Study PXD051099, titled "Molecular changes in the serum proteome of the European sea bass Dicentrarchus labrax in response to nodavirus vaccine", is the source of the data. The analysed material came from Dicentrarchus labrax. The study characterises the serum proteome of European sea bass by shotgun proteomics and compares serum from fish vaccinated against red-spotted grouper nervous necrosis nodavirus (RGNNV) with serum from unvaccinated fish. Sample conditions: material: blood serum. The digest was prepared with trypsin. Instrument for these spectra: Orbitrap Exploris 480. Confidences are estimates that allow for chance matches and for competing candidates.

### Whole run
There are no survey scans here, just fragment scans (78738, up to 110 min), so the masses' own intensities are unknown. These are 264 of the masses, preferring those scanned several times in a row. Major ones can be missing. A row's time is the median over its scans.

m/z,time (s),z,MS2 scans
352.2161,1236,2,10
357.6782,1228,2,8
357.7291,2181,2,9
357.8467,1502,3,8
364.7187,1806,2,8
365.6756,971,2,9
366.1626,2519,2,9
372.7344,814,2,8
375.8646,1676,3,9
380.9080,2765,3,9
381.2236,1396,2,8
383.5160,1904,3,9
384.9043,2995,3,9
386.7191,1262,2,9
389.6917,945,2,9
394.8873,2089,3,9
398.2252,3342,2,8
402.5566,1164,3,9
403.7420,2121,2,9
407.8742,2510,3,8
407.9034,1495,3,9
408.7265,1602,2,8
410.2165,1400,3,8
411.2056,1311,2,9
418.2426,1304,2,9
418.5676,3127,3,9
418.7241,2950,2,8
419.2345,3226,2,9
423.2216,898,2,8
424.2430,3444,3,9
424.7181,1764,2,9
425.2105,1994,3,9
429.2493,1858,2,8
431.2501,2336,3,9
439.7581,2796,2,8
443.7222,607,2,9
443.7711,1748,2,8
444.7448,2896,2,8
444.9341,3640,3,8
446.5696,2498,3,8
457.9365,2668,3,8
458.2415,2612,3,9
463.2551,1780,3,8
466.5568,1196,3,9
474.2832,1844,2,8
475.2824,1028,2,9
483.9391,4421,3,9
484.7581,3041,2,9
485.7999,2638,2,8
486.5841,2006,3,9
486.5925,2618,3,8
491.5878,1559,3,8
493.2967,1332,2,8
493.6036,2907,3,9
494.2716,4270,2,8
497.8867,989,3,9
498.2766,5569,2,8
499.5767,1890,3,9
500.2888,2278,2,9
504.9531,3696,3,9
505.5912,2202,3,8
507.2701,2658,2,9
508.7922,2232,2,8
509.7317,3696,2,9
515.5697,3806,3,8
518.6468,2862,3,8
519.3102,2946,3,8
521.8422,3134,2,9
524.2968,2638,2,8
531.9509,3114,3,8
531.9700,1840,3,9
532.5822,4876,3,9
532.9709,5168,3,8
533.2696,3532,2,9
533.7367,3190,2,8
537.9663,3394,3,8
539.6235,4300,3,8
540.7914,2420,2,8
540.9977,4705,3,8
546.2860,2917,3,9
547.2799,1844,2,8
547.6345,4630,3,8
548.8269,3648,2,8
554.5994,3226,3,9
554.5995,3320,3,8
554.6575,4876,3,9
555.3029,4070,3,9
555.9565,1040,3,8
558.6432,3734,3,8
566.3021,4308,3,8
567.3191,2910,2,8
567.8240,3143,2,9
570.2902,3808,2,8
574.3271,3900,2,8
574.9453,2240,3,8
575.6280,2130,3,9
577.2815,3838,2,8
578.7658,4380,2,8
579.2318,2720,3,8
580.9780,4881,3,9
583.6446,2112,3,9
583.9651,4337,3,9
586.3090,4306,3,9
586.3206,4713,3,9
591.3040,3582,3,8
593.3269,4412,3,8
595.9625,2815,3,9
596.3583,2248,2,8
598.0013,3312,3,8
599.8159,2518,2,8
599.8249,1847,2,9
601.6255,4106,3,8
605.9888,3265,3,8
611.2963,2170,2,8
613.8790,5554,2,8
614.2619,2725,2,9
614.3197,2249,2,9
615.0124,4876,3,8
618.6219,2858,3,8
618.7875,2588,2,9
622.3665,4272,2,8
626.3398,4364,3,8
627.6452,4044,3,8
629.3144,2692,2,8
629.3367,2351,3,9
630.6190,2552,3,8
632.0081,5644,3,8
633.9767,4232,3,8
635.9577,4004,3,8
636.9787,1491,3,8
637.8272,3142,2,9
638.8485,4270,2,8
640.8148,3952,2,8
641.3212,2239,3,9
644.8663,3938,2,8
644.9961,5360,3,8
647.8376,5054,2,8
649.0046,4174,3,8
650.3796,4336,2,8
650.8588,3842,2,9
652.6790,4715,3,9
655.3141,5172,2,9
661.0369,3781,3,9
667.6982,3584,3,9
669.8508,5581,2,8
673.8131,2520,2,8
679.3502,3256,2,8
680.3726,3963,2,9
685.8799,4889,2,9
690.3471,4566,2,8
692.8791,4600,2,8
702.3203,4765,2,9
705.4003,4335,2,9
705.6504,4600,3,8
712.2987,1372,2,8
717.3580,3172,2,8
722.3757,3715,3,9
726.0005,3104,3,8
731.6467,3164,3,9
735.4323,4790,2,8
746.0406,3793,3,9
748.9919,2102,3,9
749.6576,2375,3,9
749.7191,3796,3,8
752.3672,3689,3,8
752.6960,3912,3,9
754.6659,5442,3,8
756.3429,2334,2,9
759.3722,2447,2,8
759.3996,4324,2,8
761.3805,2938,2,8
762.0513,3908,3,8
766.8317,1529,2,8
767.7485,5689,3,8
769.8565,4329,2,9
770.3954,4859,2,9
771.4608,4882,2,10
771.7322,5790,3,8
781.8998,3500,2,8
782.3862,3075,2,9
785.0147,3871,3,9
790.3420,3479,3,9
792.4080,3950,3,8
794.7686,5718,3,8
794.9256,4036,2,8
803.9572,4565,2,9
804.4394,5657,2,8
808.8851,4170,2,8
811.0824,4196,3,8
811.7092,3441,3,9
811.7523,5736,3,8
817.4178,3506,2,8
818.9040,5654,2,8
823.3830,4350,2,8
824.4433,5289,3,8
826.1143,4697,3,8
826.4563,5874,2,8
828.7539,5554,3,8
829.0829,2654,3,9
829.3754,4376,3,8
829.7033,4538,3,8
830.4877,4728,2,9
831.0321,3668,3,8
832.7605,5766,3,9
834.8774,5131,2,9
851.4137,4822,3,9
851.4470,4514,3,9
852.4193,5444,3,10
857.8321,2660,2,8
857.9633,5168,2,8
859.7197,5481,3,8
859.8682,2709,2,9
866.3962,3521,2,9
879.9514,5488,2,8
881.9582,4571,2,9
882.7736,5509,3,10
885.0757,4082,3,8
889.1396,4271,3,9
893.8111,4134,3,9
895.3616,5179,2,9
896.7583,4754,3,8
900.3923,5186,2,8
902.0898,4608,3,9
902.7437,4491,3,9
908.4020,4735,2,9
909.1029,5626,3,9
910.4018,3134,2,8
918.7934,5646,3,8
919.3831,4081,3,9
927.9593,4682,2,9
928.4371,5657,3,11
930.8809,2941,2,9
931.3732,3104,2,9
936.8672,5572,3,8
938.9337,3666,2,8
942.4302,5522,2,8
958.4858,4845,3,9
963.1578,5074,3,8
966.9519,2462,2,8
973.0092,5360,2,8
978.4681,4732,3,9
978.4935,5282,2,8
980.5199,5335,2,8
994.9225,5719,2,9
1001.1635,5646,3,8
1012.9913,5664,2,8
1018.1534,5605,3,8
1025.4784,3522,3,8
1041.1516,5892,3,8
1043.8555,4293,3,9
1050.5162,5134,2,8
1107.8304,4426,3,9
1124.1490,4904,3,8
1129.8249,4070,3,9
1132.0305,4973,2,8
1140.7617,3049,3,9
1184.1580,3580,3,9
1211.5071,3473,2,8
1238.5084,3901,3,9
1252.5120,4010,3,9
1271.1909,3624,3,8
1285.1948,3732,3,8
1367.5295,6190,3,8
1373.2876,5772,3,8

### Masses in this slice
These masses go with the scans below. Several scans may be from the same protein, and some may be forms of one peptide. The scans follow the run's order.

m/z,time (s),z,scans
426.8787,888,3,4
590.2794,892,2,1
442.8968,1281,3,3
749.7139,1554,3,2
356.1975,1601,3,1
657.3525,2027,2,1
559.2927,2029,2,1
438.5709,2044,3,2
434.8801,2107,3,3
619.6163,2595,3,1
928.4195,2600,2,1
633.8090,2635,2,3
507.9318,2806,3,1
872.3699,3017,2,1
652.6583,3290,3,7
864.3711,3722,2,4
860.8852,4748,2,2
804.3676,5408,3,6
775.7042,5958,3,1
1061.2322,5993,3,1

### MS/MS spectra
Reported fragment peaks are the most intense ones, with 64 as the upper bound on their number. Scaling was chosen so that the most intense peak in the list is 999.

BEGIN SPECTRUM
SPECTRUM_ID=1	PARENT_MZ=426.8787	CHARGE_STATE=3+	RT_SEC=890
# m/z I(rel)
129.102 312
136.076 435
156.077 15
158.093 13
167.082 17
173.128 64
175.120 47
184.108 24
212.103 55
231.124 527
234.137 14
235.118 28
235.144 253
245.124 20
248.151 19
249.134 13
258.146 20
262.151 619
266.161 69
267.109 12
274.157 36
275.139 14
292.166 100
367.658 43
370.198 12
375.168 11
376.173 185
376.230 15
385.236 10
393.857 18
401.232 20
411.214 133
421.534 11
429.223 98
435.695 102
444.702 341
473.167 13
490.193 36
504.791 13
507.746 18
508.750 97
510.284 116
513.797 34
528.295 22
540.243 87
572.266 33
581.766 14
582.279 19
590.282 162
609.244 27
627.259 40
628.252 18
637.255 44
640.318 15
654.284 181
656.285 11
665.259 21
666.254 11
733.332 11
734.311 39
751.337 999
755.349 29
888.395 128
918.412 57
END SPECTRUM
Proposed sequence: VYKHPNYDSR
Estimated probability: 0.99
From: Vitamin K-dependent protein C (proca, A0A8P4KGN8)
Peak labels:
- 175.120: y1
- 262.151: y2
- 540.243: y4
- 654.284: y5
- 751.337: y6
- 376.173: y6++
- 888.395: y7
- 444.702: y7++
- 508.750: y8++
- 590.282: y9++
- 393.857: y9+++
- 528.295: b4
- 370.198: b6++
- 158.093: y1-NH3
- 637.255: y5-NH3
- 733.332: y6-H2O
- 734.311: y6-NH3
- 367.658: y6-NH3++
- 435.695: y7-H2O++
- 581.766: y9-NH3++
- 510.284: b4-H2O
- 235.144: a2
- 184.108: internal PN-CO
- 212.103: internal PN
- 235.118: internal HP
- 266.161: internal KH
- 292.166: internal YK
- 375.168: internal PNY
- 429.223: internal YKH
- 490.193: internal PNYD
- 136.076: immonium Y

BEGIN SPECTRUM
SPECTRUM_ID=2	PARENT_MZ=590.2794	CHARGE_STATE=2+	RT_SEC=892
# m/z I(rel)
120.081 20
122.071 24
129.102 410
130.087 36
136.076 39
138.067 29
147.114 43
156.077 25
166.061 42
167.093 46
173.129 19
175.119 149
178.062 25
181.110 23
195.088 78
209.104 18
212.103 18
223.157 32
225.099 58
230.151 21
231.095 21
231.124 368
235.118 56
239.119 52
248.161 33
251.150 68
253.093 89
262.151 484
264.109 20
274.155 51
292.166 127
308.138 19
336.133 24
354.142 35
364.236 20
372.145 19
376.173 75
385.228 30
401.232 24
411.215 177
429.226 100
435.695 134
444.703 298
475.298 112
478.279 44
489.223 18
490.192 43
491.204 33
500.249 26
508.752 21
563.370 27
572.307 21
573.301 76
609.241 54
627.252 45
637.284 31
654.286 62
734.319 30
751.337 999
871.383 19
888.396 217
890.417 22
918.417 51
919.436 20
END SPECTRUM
Compared with scan 1, this peptide measures about 99.07 Da lighter. The peaks in common include scan 1's y1, y2, y5, y6, y6++, y7, y7++ and y8++. Moved by the same mass: scan 1's b4 to 429.226 (b3 here).
Proposed sequence: YKHPNYDSR
Estimated probability: 0.99
From: Vitamin K-dependent protein C (proca, A0A8P4KGN8)
Peak labels:
- 175.119: y1
- 262.151: y2
- 654.286: y5
- 751.337: y6
- 376.173: y6++
- 888.396: y7
- 444.703: y7++
- 508.752: y8++
- 292.166: b2
- 429.226: b3
- 918.417: b7
- 734.319: y6-NH3
- 435.695: y7-H2O++
- 274.155: b2-H2O
- 411.215: b3-H2O
- 401.232: a3
- 890.417: a7
- 212.103: internal PN
- 235.118: internal HP
- 490.192: internal PNYD
- 136.076: immonium Y

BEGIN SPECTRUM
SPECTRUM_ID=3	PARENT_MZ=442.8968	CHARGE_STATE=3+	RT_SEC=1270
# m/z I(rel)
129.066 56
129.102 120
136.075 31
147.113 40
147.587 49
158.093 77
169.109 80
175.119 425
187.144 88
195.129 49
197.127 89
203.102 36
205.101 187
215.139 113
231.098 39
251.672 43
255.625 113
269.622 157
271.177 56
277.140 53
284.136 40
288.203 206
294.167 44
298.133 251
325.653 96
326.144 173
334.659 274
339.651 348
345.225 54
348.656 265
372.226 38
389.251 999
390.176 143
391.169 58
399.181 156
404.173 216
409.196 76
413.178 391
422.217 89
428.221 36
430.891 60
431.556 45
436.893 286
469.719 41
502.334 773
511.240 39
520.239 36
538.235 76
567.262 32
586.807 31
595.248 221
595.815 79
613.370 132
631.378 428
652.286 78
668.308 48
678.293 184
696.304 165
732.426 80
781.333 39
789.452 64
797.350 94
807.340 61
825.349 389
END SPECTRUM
Proposed sequence: HRDEGTEITLR
Estimated probability: 0.99
From: Vitamin K-dependent protein C (proca, A0A8P4KGN8)
Peak labels:
- 175.119: y1
- 288.203: y2
- 389.251: y3
- 195.129: y3++
- 502.334: y4
- 251.672: y4++
- 631.378: y5
- 732.426: y6
- 789.452: y7
- 294.167: b2
- 147.587: b2++
- 409.196: b3
- 205.101: b3++
- 538.235: b4
- 269.622: b4++
- 298.133: b5++
- 696.304: b6
- 348.656: b6++
- 825.349: b7
- 413.178: b7++
- 469.719: b8++
- 520.239: b9++
- 158.093: y1-NH3
- 271.177: y2-NH3
- 372.226: y3-NH3
- 613.370: y5-H2O
- 277.140: b2-NH3
- 678.293: b6-H2O
- 339.651: b6-H2O++
- 807.340: b7-H2O
- 404.173: b7-H2O++
- 511.240: b9-H2O++
- 668.308: a6
- 797.350: a7
- 436.893: p-H2O+++
- 187.144: internal IT-CO
- 197.127: internal IT-H2O
- 203.102: internal TE-CO
- 215.139: internal IT
- 231.098: internal TE

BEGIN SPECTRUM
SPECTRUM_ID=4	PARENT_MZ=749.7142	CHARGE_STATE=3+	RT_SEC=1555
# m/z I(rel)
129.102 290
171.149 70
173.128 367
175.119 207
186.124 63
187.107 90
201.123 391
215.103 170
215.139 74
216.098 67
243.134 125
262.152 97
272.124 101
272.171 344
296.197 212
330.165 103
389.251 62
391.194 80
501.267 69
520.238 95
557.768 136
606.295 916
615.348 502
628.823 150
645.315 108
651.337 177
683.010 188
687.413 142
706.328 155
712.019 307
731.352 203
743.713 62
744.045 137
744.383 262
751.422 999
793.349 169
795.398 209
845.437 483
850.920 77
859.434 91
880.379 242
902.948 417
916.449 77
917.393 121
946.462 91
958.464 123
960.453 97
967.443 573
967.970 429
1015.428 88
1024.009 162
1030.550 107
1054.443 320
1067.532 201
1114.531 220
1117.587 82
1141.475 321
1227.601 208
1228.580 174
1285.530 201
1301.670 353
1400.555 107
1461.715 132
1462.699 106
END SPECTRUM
Proposed sequence: no confident match
Part of the spectrum fits: VDGSSSSSSWEESR (2+), giving y1 175.119, b2 215.103, y2 262.152, b3 272.124, y3 391.194, y4 520.238, y6 793.349, y7 880.379, y9 1054.443, y10 1141.475, y12 1285.530, y13 1400.555

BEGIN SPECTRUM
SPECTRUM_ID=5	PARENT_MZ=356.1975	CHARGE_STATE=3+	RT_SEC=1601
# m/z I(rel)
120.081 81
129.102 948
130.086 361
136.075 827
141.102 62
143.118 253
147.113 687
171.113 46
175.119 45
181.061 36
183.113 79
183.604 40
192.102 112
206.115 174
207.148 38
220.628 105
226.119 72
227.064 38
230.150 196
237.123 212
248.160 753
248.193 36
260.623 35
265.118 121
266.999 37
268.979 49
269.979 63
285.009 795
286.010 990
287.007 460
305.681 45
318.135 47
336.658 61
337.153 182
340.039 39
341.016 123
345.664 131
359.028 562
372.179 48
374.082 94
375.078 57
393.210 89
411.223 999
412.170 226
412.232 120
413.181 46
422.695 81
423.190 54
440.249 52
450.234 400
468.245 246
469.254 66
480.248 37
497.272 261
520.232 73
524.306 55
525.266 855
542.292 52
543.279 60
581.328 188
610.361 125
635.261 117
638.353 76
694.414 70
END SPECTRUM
Proposed sequence: EDKLGIYTK
Estimated probability: 0.99
From: Vitamin K-dependent protein C (proca, A0A8P4KGN8)
Peak labels:
- 147.113: y1
- 248.160: y2
- 411.223: y3
- 206.115: y3++
- 524.306: y4
- 581.328: y5
- 694.414: y6
- 543.279: b5
- 129.102: y1-H2O
- 130.086: y1-NH3
- 230.150: y2-H2O
- 393.210: y3-H2O
- 227.064: b2-H2O
- 468.245: b4-H2O
- 525.266: b5-H2O
- 638.353: b6-H2O
- 143.118: internal LG-CO
- 171.113: internal LG
- 237.123: internal YT-CO
- 265.118: internal YT
- 136.075: immonium Y

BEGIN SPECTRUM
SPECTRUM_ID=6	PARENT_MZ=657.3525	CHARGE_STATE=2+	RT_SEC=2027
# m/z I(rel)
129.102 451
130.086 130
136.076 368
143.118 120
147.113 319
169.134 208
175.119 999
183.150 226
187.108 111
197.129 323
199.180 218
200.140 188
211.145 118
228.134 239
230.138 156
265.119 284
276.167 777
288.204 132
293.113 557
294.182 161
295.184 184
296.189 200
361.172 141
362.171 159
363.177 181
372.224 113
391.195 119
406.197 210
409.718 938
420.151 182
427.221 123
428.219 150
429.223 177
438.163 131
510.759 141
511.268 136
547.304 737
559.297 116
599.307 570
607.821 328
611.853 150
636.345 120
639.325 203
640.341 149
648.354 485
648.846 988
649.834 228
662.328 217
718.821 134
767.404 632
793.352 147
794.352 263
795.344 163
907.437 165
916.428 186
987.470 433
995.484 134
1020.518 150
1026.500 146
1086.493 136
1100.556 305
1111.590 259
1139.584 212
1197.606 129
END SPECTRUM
Proposed sequence: VPLADRDVC(+57.02)IR
Estimated probability: 0.99
From: Vitamin K-dependent protein C (proca, A0A8P4KGN8)
Peak labels:
- 175.119: y1
- 288.204: y2
- 547.304: y4
- 662.328: y5
- 409.718: y6++
- 559.297: y9++
- 607.821: y10++
- 197.129: b2
- 767.404: b7
- 1026.500: b9
- 1139.584: b10
- 916.428: y7-NH3
- 987.470: y8-NH3
- 1100.556: y9-NH3
- 1197.606: y10-NH3
- 599.307: y10-NH3++
- 169.134: a2
- 1111.590: a10
- 648.354: p-H2O++
- 648.846: p-NH3++
- 183.150: internal PL-CO
- 211.145: internal PL

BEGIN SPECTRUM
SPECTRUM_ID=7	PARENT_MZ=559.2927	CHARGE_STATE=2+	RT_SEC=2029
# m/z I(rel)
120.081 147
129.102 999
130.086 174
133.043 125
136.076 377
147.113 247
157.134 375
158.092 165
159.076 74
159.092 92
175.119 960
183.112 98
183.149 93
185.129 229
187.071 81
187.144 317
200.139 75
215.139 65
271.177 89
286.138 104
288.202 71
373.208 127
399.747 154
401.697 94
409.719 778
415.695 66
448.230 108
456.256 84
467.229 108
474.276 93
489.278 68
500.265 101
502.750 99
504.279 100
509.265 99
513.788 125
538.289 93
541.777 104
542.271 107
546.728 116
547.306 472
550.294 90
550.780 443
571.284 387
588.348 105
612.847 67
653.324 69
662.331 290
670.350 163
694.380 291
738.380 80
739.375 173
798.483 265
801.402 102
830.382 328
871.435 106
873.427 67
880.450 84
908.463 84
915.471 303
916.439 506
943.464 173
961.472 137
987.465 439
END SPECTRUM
Against scan 6, the neutral mass is about 196.12 Da lighter. Shared peaks include that scan's y1, y2, y4, y5 and y6++. Shifted by that mass: scan 6's b7 to 571.284 (b5 here), b9 to 830.382 (b7 here), b10 to 943.464 (b8 here).
Proposed sequence: LADRDVC(+57.02)IR
Estimated probability: 0.99
From: Vitamin K-dependent protein C (proca, A0A8P4KGN8)
Peak labels:
- 175.119: y1
- 288.202: y2
- 448.230: y3
- 547.306: y4
- 662.331: y5
- 409.719: y6++
- 467.229: y7++
- 502.750: y8++
- 185.129: b2
- 456.256: b4
- 571.284: b5
- 670.350: b6
- 830.382: b7
- 415.695: b7++
- 943.464: b8
- 158.092: y1-NH3
- 271.177: y2-NH3
- 801.402: y6-NH3
- 987.465: y8-NH3
- 653.324: b6-NH3
- 157.134: a2
- 915.471: a8
- 550.780: p-NH3++
- 159.076: internal AD-CO
- 187.071: internal AD
- 133.043: immonium C(cam)

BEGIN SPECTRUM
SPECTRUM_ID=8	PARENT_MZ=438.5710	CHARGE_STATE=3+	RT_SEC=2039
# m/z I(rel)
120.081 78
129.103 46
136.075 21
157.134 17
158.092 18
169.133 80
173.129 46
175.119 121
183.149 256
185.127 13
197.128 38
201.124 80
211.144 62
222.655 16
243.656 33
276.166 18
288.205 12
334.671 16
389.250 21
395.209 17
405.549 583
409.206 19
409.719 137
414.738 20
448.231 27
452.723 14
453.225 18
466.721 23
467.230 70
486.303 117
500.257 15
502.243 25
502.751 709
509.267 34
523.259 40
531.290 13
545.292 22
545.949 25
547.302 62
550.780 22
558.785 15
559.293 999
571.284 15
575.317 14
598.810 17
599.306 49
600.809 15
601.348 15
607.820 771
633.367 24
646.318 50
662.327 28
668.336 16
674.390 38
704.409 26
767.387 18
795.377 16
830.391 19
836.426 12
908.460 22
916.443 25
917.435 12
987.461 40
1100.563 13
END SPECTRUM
Same neutral mass as scan 6, at another charge and at about the same time. Recurring here: that scan's b2, y1, y2, y4, y5, y6++, y9++ and y10++.
Proposed sequence: VPLADRDVC(+57.02)IR
Estimated probability: 0.99
From: Vitamin K-dependent protein C (proca, A0A8P4KGN8)
Peak labels:
- 175.119: y1
- 288.205: y2
- 448.231: y3
- 547.302: y4
- 662.327: y5
- 409.719: y6++
- 467.230: y7++
- 502.751: y8++
- 559.293: y9++
- 607.820: y10++
- 405.549: y10+++
- 197.128: b2
- 158.092: y1-NH3
- 987.461: y8-NH3
- 550.780: y9-NH3++
- 598.810: y10-H2O++
- 599.306: y10-NH3++
- 169.133: a2
- 157.134: internal LA-CO
- 183.149: internal PL-CO
- 185.127: internal LA
- 211.144: internal PL
- 668.336: internal PLADRD

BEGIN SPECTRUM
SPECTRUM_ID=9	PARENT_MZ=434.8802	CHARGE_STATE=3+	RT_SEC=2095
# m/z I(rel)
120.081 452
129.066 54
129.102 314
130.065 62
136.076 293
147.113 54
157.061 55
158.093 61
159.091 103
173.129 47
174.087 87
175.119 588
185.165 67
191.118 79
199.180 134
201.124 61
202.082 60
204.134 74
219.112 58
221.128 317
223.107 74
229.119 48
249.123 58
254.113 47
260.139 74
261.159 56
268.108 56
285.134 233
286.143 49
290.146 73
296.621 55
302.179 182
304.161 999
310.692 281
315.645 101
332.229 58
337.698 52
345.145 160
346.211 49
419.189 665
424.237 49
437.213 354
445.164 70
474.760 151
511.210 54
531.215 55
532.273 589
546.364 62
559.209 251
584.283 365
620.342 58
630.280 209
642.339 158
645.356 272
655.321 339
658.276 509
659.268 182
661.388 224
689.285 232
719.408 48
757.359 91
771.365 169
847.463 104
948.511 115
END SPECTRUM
Proposed sequence: FHC(+57.02)GGVLIDER
Estimated probability: 0.99
From: Vitamin K-dependent protein C (proca, A0A8P4KGN8)
Peak labels:
- 175.119: y1
- 304.161: y2
- 419.189: y3
- 532.273: y4
- 645.356: y5
- 285.134: b2
- 445.164: b3
- 559.209: b5
- 658.276: b6
- 771.365: b7
- 158.093: y1-NH3
- 531.215: a5
- 630.280: a6
- 201.124: internal ID-CO
- 229.119: internal ID
- 120.081: immonium F

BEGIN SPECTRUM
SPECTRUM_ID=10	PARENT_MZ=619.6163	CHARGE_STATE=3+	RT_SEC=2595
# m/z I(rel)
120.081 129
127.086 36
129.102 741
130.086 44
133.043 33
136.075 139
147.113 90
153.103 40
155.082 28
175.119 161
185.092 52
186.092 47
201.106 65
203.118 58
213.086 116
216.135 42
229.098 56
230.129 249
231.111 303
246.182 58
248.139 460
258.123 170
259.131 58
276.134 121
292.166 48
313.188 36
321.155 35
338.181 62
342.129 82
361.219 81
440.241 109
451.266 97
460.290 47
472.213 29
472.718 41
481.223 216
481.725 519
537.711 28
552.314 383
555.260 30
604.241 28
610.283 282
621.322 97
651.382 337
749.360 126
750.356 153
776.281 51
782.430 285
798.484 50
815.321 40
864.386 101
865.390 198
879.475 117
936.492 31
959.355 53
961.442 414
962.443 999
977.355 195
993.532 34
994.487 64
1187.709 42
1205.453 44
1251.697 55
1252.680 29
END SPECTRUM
Proposed sequence: KDAC(+57.02)EGDSGGPMVTLYR with an M+1 precursor
Estimated probability: 0.99
From: Vitamin K-dependent protein C (proca, A0A8P4KGN8)
Peak labels:
- 175.119: y1
- 338.181: y2
- 451.266: y3
- 552.314: y4
- 651.382: y5
- 782.430: y6
- 879.475: y7
- 440.241: y7++
- 936.492: y8
- 604.241: b5
- 776.281: b7
- 977.355: b10
- 537.711: b11++
- 1205.453: b12
- 321.155: y2-NH3
- 229.098: b4-H2O++
- 959.355: b10-H2O
- 216.135: a2
- 133.043: immonium C(cam)
- 136.075: immonium Y

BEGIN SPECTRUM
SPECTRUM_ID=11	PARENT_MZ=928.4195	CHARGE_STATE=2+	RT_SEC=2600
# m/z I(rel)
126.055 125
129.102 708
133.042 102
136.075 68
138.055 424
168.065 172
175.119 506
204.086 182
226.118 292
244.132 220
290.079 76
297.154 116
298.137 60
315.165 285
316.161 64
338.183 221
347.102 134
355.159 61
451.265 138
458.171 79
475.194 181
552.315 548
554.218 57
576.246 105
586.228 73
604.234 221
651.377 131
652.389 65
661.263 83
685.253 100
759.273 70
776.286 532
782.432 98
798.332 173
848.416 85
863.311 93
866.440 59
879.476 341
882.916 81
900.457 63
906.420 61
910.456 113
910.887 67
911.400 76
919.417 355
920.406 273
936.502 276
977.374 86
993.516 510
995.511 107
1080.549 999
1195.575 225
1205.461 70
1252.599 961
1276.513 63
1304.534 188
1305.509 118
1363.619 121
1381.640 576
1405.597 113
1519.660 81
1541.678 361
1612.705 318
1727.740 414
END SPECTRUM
Proposed sequence: KDAC(+57.02)EGDSGGPMVTLYR
Estimated probability: 0.99
From: Vitamin K-dependent protein C (proca, A0A8P4KGN8)
Peak labels:
- 175.119: y1
- 338.183: y2
- 451.265: y3
- 552.315: y4
- 651.377: y5
- 782.432: y6
- 879.476: y7
- 936.502: y8
- 993.516: y9
- 1080.549: y10
- 1195.575: y11
- 1252.599: y12
- 1381.640: y13
- 1541.678: y14
- 1612.705: y15
- 1727.740: y16
- 244.132: b2
- 315.165: b3
- 475.194: b4
- 604.234: b5
- 661.263: b6
- 776.286: b7
- 863.311: b8
- 977.374: b10
- 1205.461: b12
- 1304.534: b13
- 1405.597: b14
- 1363.619: y13-H2O
- 798.332: y15-NH3++
- 226.118: b2-H2O
- 297.154: b3-H2O
- 298.137: b3-NH3
- 458.171: b4-NH3
- 586.228: b5-H2O
- 759.273: b7-NH3
- 576.246: a5
- 919.417: p-H2O++
- 290.079: internal C(+57.02)E
- 347.102: internal DAC(+57.02)
- 133.042: immonium C(cam)
- 136.075: immonium Y

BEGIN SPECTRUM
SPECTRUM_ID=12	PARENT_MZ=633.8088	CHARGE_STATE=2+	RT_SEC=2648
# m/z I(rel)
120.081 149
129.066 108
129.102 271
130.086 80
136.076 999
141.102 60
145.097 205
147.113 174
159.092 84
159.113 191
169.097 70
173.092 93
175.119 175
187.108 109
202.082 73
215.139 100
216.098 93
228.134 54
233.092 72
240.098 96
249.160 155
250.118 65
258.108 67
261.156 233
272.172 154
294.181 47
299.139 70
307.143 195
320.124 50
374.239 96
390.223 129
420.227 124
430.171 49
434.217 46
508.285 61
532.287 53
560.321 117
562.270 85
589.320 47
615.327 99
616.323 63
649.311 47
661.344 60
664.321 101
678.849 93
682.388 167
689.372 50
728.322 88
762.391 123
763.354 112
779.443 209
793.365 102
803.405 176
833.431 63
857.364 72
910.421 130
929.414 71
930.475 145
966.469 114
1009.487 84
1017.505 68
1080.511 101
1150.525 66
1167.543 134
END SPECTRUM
Proposed sequence: VSNYNEWINK
Estimated probability: 0.99
From: Vitamin K-dependent protein C (proca, A0A8P4KGN8)
Peak labels:
- 147.113: y1
- 261.156: y2
- 374.239: y3
- 560.321: y4
- 803.405: y6
- 966.469: y7
- 1080.511: y8
- 1167.543: y9
- 187.108: b2
- 129.102: y1-H2O
- 130.086: y1-NH3
- 1150.525: y9-NH3
- 169.097: b2-H2O
- 159.113: a2
- 430.171: internal NEW
- 136.076: immonium Y
- 159.092: immonium W
Probable second peptide in the scan: YSSPATVSGWGR (2+), giving y1 175.119, y5 562.270, y6 661.344, y7 762.391, y8 833.431, y9 930.475, y10 1017.505

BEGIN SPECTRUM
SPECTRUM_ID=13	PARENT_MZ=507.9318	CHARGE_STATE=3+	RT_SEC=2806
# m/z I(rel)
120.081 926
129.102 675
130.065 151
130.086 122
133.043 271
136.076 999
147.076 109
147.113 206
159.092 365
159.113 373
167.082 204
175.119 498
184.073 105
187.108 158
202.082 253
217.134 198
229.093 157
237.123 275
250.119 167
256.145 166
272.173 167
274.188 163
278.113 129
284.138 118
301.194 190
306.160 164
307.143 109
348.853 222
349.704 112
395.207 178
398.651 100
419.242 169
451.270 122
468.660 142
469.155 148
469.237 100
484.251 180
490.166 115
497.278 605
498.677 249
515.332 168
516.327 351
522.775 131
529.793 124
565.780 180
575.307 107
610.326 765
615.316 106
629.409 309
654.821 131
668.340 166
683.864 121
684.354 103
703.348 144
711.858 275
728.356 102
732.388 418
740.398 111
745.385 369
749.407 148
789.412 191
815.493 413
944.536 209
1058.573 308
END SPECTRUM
Against scan 12, this peptide measures about 255.17 Da heavier. Shared peaks include scan 12's b2. Moved by the same mass: scan 12's y2 to 516.327 (y4 here), y3 to 629.409 (y5 here), y4 to 815.493 (y6 here), y6 to 1058.573 (y8 here).
Proposed sequence: VSNYNEWINKVR
Estimated probability: 0.99
From: Vitamin K-dependent protein C (proca, A0A8P4KGN8)
Peak labels:
- 175.119: y1
- 274.188: y2
- 516.327: y4
- 629.409: y5
- 815.493: y6
- 944.536: y7
- 1058.573: y8
- 529.793: y8++
- 668.340: y10++
- 711.858: y11++
- 187.108: b2
- 703.348: y11-NH3++
- 159.113: a2
- 136.076: immonium Y
- 159.092: immonium W

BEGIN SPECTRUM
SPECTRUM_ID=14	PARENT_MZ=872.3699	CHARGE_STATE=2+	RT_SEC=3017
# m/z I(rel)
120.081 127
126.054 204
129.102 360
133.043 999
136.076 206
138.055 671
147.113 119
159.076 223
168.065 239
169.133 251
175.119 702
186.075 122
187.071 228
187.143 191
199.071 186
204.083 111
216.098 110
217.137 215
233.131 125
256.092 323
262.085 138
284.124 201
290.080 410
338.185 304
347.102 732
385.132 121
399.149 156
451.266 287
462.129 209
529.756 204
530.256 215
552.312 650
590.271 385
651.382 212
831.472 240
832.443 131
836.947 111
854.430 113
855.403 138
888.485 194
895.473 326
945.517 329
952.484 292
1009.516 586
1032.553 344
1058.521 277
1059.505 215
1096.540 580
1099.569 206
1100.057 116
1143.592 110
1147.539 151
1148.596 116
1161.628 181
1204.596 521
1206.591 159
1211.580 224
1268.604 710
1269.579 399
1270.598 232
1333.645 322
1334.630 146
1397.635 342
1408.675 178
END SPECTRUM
Compared with scan 11, this peptide measures about 112.10 Da lighter. Shared peaks include that scan's y1, y2, y3, y4 and y5.
Proposed sequence: DAC(+57.02)EGDSGGPM(+15.99)VTLYR
Estimated probability: 0.99
From: Vitamin K-dependent protein C (proca, A0A8P4KGN8)
Peak labels:
- 175.119: y1
- 338.185: y2
- 451.266: y3
- 552.312: y4
- 651.382: y5
- 895.473: y7
- 952.484: y8
- 1009.516: y9
- 1096.540: y10
- 1211.580: y11
- 1268.604: y12
- 1397.635: y13
- 187.071: b2
- 347.102: b3
- 831.472: y7-CH4SO
- 945.517: y9-CH4SO
- 1032.553: y10-CH4SO
- 1204.596: y12-CH4SO
- 1333.645: y13-CH4SO
- 159.076: a2
- 462.129: internal C(+57.02)EGD
- 133.043: immonium C(cam)
- 136.076: immonium Y

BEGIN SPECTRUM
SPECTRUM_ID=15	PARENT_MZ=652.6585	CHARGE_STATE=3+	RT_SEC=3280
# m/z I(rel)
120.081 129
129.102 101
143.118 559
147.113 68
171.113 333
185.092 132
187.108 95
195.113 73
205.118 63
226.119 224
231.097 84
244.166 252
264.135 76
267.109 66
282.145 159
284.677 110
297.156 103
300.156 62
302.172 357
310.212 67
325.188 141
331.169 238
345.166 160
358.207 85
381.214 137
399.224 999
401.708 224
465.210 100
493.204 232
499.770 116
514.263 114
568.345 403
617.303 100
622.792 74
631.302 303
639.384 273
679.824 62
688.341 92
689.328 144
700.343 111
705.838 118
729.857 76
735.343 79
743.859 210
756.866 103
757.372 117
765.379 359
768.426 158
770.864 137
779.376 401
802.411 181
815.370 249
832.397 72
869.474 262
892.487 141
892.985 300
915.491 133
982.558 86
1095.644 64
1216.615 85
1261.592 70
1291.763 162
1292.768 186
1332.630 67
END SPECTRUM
Proposed sequence: VREEWDKGNFPQAPPSV
Estimated probability: 0.99
From: Vitamin K-dependent protein C (proca, A0A8P4KGN8)
Peak labels:
- 205.118: y2
- 302.172: y3
- 399.224: y4
- 514.263: b4
- 700.343: b5
- 815.370: b6
- 1261.592: b10
- 631.302: b10++
- 679.824: b11++
- 743.859: b12++
- 779.376: b13++
- 187.108: y2-H2O
- 381.214: y4-H2O
- 120.081: b2-NH3++
- 622.792: b10-NH3++
- 735.343: b12-NH3++
- 770.864: b13-NH3++
- 264.135: internal PPS-H2O
- 282.145: internal PPS
- 297.156: internal PQA
Probable second peptide in the scan: VAPEEHPVLLTEAPLNPK (3+), giving y1 147.113, b2 171.113, y2 244.166, y3 358.207, y5 568.345, y6 639.384, y7 768.426, y8 869.474, y9 982.558, y10 1095.644, y12 1291.763

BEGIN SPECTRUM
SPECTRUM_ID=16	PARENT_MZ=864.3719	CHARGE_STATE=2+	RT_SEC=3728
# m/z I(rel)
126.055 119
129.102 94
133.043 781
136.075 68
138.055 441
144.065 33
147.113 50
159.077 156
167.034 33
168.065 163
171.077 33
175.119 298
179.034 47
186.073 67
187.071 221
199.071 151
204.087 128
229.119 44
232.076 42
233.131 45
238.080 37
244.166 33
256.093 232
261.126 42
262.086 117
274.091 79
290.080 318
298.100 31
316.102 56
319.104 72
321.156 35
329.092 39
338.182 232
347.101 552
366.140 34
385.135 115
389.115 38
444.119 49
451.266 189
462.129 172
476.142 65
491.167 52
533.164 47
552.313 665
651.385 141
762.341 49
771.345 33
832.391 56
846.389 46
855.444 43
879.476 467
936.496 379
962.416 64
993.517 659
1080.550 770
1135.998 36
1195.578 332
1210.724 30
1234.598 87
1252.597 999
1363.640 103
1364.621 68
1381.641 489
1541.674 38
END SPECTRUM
Relative to scan 14, the neutral mass is about 16.00 Da lighter. Recurring here: scan 14's b2, b3, y1, y2, y3, y4 and y5. Shifted by that mass: that scan's y7 to 879.476, y8 to 936.496, y9 to 993.517, y10 to 1080.550, y11 to 1195.578.
Proposed sequence: DAC(+57.02)EGDSGGPMVTLYR
Estimated probability: 0.99
From: Vitamin K-dependent protein C (proca, A0A8P4KGN8)
Peak labels:
- 175.119: y1
- 338.182: y2
- 451.266: y3
- 552.313: y4
- 651.385: y5
- 879.476: y7
- 936.496: y8
- 993.517: y9
- 1080.550: y10
- 1195.578: y11
- 1252.597: y12
- 1381.641: y13
- 1541.674: y14
- 771.345: y14++
- 187.071: b2
- 347.101: b3
- 476.142: b4
- 533.164: b5
- 321.156: y2-NH3
- 1234.598: y12-H2O
- 1363.640: y13-H2O
- 1364.621: y13-NH3
- 762.341: y14-H2O++
- 329.092: b3-H2O
- 159.077: a2
- 319.104: a3
- 232.076: internal AC(+57.02)
- 262.086: internal C(+57.02)E-CO
- 290.080: internal C(+57.02)E
- 462.129: internal C(+57.02)EGD
- 133.043: immonium C(cam)
- 136.075: immonium Y

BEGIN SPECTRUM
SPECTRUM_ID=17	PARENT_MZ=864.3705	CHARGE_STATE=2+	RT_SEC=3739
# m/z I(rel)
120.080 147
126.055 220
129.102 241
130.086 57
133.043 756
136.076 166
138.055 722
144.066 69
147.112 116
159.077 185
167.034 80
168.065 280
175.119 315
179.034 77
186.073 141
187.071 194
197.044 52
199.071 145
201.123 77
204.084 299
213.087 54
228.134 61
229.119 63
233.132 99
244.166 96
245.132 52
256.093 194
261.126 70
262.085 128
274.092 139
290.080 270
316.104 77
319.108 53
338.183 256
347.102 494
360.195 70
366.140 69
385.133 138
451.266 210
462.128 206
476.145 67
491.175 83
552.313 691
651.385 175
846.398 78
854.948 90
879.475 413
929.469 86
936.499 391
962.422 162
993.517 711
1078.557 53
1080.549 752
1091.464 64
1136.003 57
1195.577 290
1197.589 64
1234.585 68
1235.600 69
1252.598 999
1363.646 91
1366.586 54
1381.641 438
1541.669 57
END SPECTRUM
Same precursor as scan 16 and at about the same time. Shared peaks include that scan's y7, y8, y9, y10, y11, y12, y13 and y14.
Proposed sequence: DAC(+57.02)EGDSGGPMVTLYR
Estimated probability: 0.99
From: Vitamin K-dependent protein C (proca, A0A8P4KGN8)
Peak labels:
- 175.119: y1
- 338.183: y2
- 451.266: y3
- 552.313: y4
- 651.385: y5
- 879.475: y7
- 936.499: y8
- 993.517: y9
- 1080.549: y10
- 1195.577: y11
- 1252.598: y12
- 1381.641: y13
- 1541.669: y14
- 187.071: b2
- 347.102: b3
- 476.145: b4
- 1234.585: y12-H2O
- 159.077: a2
- 319.108: a3
- 201.123: internal VT
- 262.085: internal C(+57.02)E-CO
- 290.080: internal C(+57.02)E
- 462.128: internal C(+57.02)EGD
- 133.043: immonium C(cam)
- 136.076: immonium Y

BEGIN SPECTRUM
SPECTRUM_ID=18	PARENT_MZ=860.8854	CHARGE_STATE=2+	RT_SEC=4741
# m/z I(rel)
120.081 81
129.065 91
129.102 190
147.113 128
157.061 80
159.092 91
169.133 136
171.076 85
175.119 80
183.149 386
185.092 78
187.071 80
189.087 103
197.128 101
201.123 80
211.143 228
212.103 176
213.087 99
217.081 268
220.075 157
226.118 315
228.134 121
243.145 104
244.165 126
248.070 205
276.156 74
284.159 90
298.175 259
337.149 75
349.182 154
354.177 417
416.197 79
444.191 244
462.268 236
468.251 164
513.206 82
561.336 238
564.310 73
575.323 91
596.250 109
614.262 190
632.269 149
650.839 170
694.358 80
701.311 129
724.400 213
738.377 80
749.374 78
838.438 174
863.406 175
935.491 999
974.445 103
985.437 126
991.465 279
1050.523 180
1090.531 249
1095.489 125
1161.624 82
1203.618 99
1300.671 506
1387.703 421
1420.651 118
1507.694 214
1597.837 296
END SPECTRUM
Proposed sequence: DANPDIC(+57.02)WAFASEPK
Estimated probability: 0.90
From: VWFA domain-containing protein (A0A8C4F001)
Peak labels:
- 147.113: y1
- 244.165: y2
- 749.374: y7
- 1095.489: y9
- 1420.651: y12
- 187.071: b2
- 129.102: y1-H2O
- 120.081: immonium F
- 159.092: immonium W
Probable second peptide in the scan: TDLNFENLKGGDDLDPNYVLSSR (3+), giving y1 175.119, b2 217.081, y3 349.182, y4 462.268, y5 561.336, y6 724.400, y7 838.438, y8 935.491, y9 1050.523, y14 1507.694

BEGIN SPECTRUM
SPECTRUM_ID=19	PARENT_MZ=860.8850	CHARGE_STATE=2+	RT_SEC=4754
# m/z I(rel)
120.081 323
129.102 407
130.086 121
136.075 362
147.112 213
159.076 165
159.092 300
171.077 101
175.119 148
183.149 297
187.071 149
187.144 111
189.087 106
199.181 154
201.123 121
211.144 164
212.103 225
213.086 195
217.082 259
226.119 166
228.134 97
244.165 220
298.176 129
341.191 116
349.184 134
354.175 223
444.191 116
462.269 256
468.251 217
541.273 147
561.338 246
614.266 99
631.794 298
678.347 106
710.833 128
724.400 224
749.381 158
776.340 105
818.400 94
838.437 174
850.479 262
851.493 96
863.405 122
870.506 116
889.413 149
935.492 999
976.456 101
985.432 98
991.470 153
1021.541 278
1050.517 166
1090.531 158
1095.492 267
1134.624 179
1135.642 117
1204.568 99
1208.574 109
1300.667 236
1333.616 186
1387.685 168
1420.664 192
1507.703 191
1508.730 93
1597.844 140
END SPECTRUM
Same precursor as scan 18 and at about the same time. Shared peaks include scan 18's b2, y1, y2, y7, y9 and y12.
Proposed sequence: DANPDIC(+57.02)WAFASEPK
Estimated probability: 0.99
From: VWFA domain-containing protein (A0A8C4F001)
Peak labels:
- 147.112: y1
- 244.165: y2
- 678.347: y6
- 749.381: y7
- 1095.492: y9
- 1208.574: y10
- 1420.664: y12
- 710.833: y12++
- 187.071: b2
- 129.102: y1-H2O
- 130.086: y1-NH3
- 159.076: a2
- 120.081: immonium F
- 159.092: immonium W
Probable second peptide in the scan: TDLNFENLKGGDDLDPNYVLSSR (3+), giving y1 175.119, b2 217.082, y3 349.184, y4 462.269, y5 561.338, y6 724.400, y7 838.437, y8 935.492, y9 1050.517, y14 1507.703

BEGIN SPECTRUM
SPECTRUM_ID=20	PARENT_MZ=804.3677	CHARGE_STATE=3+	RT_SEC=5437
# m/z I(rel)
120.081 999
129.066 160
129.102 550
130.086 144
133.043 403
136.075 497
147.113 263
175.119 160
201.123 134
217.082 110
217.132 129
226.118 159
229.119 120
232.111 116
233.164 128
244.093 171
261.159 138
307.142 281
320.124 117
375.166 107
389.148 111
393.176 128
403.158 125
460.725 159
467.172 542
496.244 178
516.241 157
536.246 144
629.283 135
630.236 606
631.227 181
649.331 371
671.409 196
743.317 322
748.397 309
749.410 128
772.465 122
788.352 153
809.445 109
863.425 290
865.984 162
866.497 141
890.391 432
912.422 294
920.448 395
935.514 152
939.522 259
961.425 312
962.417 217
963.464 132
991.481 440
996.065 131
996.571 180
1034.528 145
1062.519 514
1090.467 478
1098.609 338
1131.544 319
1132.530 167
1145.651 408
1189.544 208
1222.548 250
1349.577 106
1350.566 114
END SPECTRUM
Proposed sequence: unidentified

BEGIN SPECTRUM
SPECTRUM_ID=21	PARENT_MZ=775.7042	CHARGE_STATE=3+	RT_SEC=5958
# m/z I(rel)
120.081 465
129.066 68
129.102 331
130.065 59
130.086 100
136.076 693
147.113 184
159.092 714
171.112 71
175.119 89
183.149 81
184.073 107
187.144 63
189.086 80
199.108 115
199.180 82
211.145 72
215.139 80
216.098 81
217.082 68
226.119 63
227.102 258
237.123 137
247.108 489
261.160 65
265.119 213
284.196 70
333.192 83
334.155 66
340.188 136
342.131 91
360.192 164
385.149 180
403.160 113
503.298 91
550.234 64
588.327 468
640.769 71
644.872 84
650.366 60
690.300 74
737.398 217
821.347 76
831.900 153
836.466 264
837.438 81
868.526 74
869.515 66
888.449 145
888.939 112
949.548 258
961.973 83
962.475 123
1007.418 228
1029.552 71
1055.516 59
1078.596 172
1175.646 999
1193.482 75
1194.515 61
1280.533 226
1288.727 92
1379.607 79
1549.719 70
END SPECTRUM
Proposed sequence: DTWFLIGLVSWGEGC(+57.02)GREDK
Estimated probability: 0.99
From: Vitamin K-dependent protein C (proca, A0A8P4KGN8)
Peak labels:
- 147.113: y1
- 821.347: y7
- 1007.418: y9
- 1193.482: y10
- 1280.533: y11
- 640.769: y11++
- 1379.607: y12
- 690.300: y12++
- 1549.719: y14
- 831.900: y15++
- 888.449: y16++
- 961.973: y17++
- 217.082: b2
- 403.160: b3
- 550.234: b4
- 129.102: y1-H2O
- 130.086: y1-NH3
- 385.149: b3-H2O
- 189.086: a2
- 284.196: internal LIG
- 120.081: immonium F
- 159.092: immonium W
- 962.475: y17++ isotope

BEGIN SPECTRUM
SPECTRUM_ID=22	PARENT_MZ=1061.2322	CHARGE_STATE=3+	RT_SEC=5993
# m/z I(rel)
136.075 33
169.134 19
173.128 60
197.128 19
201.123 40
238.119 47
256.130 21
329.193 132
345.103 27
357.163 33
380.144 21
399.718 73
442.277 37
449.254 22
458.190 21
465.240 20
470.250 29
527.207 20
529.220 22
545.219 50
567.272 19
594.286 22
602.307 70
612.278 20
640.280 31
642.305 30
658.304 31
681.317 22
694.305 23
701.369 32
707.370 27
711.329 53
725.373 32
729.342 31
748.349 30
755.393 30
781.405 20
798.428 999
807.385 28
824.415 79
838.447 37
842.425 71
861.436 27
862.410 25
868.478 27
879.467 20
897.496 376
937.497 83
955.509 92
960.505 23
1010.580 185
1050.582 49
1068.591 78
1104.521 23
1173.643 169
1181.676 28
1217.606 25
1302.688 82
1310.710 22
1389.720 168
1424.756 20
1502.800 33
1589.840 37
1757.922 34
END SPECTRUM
Proposed sequence: TVDNDIALLLLENPASLSEYIVPVC(+57.02)LPGR
Estimated probability: 0.99
From: Vitamin K-dependent protein C (proca, A0A8P4KGN8)
Peak labels:
- 329.193: y3
- 442.277: y4
- 602.307: y5
- 701.369: y6
- 798.428: y7
- 399.718: y7++
- 897.496: y8
- 449.254: y8++
- 1010.580: y9
- 1173.643: y10
- 1302.688: y11
- 1389.720: y12
- 1502.800: y13
- 1589.840: y14
- 1757.922: y16
- 879.467: y16++
- 201.123: b2
- 545.219: b5
- 658.304: b6
- 729.342: b7
- 842.425: b8
- 955.509: b9
- 1068.591: b10
- 1181.676: b11
- 1310.710: b12
- 1424.756: b13
- 781.405: y7-NH3
- 527.207: b5-H2O
- 711.329: b7-H2O
- 824.415: b8-H2O
- 937.497: b9-H2O
- 1050.582: b10-H2O
- 173.128: a2
- 169.134: internal VP-CO
- 197.128: internal VP
- 238.119: internal PAS-H2O
- 256.130: internal PAS
- 345.103: internal DND
- 380.144: internal SEY
- 458.190: internal DNDI
- 136.075: immonium Y

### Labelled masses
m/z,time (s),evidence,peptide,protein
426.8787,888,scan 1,VYKHPNYDSR,proca
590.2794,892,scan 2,YKHPNYDSR,proca
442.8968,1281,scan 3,HRDEGTEITLR,proca
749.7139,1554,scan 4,unknown,-
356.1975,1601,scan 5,EDKLGIYTK,proca
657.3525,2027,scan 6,VPLADRDVC(+57.02)IR,proca
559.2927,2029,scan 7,LADRDVC(+57.02)IR,proca
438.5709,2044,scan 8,VPLADRDVC(+57.02)IR,proca
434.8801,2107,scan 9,FHC(+57.02)GGVLIDER,proca
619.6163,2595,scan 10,KDAC(+57.02)EGDSGGPMVTLYR with an M+1 precursor,proca
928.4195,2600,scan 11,KDAC(+57.02)EGDSGGPMVTLYR,proca
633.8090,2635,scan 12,VSNYNEWINK,proca
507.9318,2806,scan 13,VSNYNEWINKVR,proca
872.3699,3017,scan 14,DAC(+57.02)EGDSGGPM(+15.99)VTLYR,proca
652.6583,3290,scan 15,VREEWDKGNFPQAPPSV,proca
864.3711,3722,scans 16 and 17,DAC(+57.02)EGDSGGPMVTLYR,proca
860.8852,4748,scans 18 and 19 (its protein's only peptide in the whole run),DANPDIC(+57.02)WAFASEPK,VWFA domain-containing protein (A0A8C4F001) (rests on one peptide)
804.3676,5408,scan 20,unknown,-
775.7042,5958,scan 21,DTWFLIGLVSWGEGC(+57.02)GREDK,proca
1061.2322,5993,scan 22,TVDNDIALLLLENPASLSEYIVPVC(+57.02)LPGR,proca

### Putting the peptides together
- Scans 1, 2, 3, 5, 6, 7, 8, 9, 10, 11, 12, 13, 14, 15, 16, 17, 21 and 22: 14 peptides of Vitamin K-dependent protein C (proca, A0A8P4KGN8). These scans cover residues 218-228, 253-263, 267-305, 343-353 and 373-442 of its 442 residues.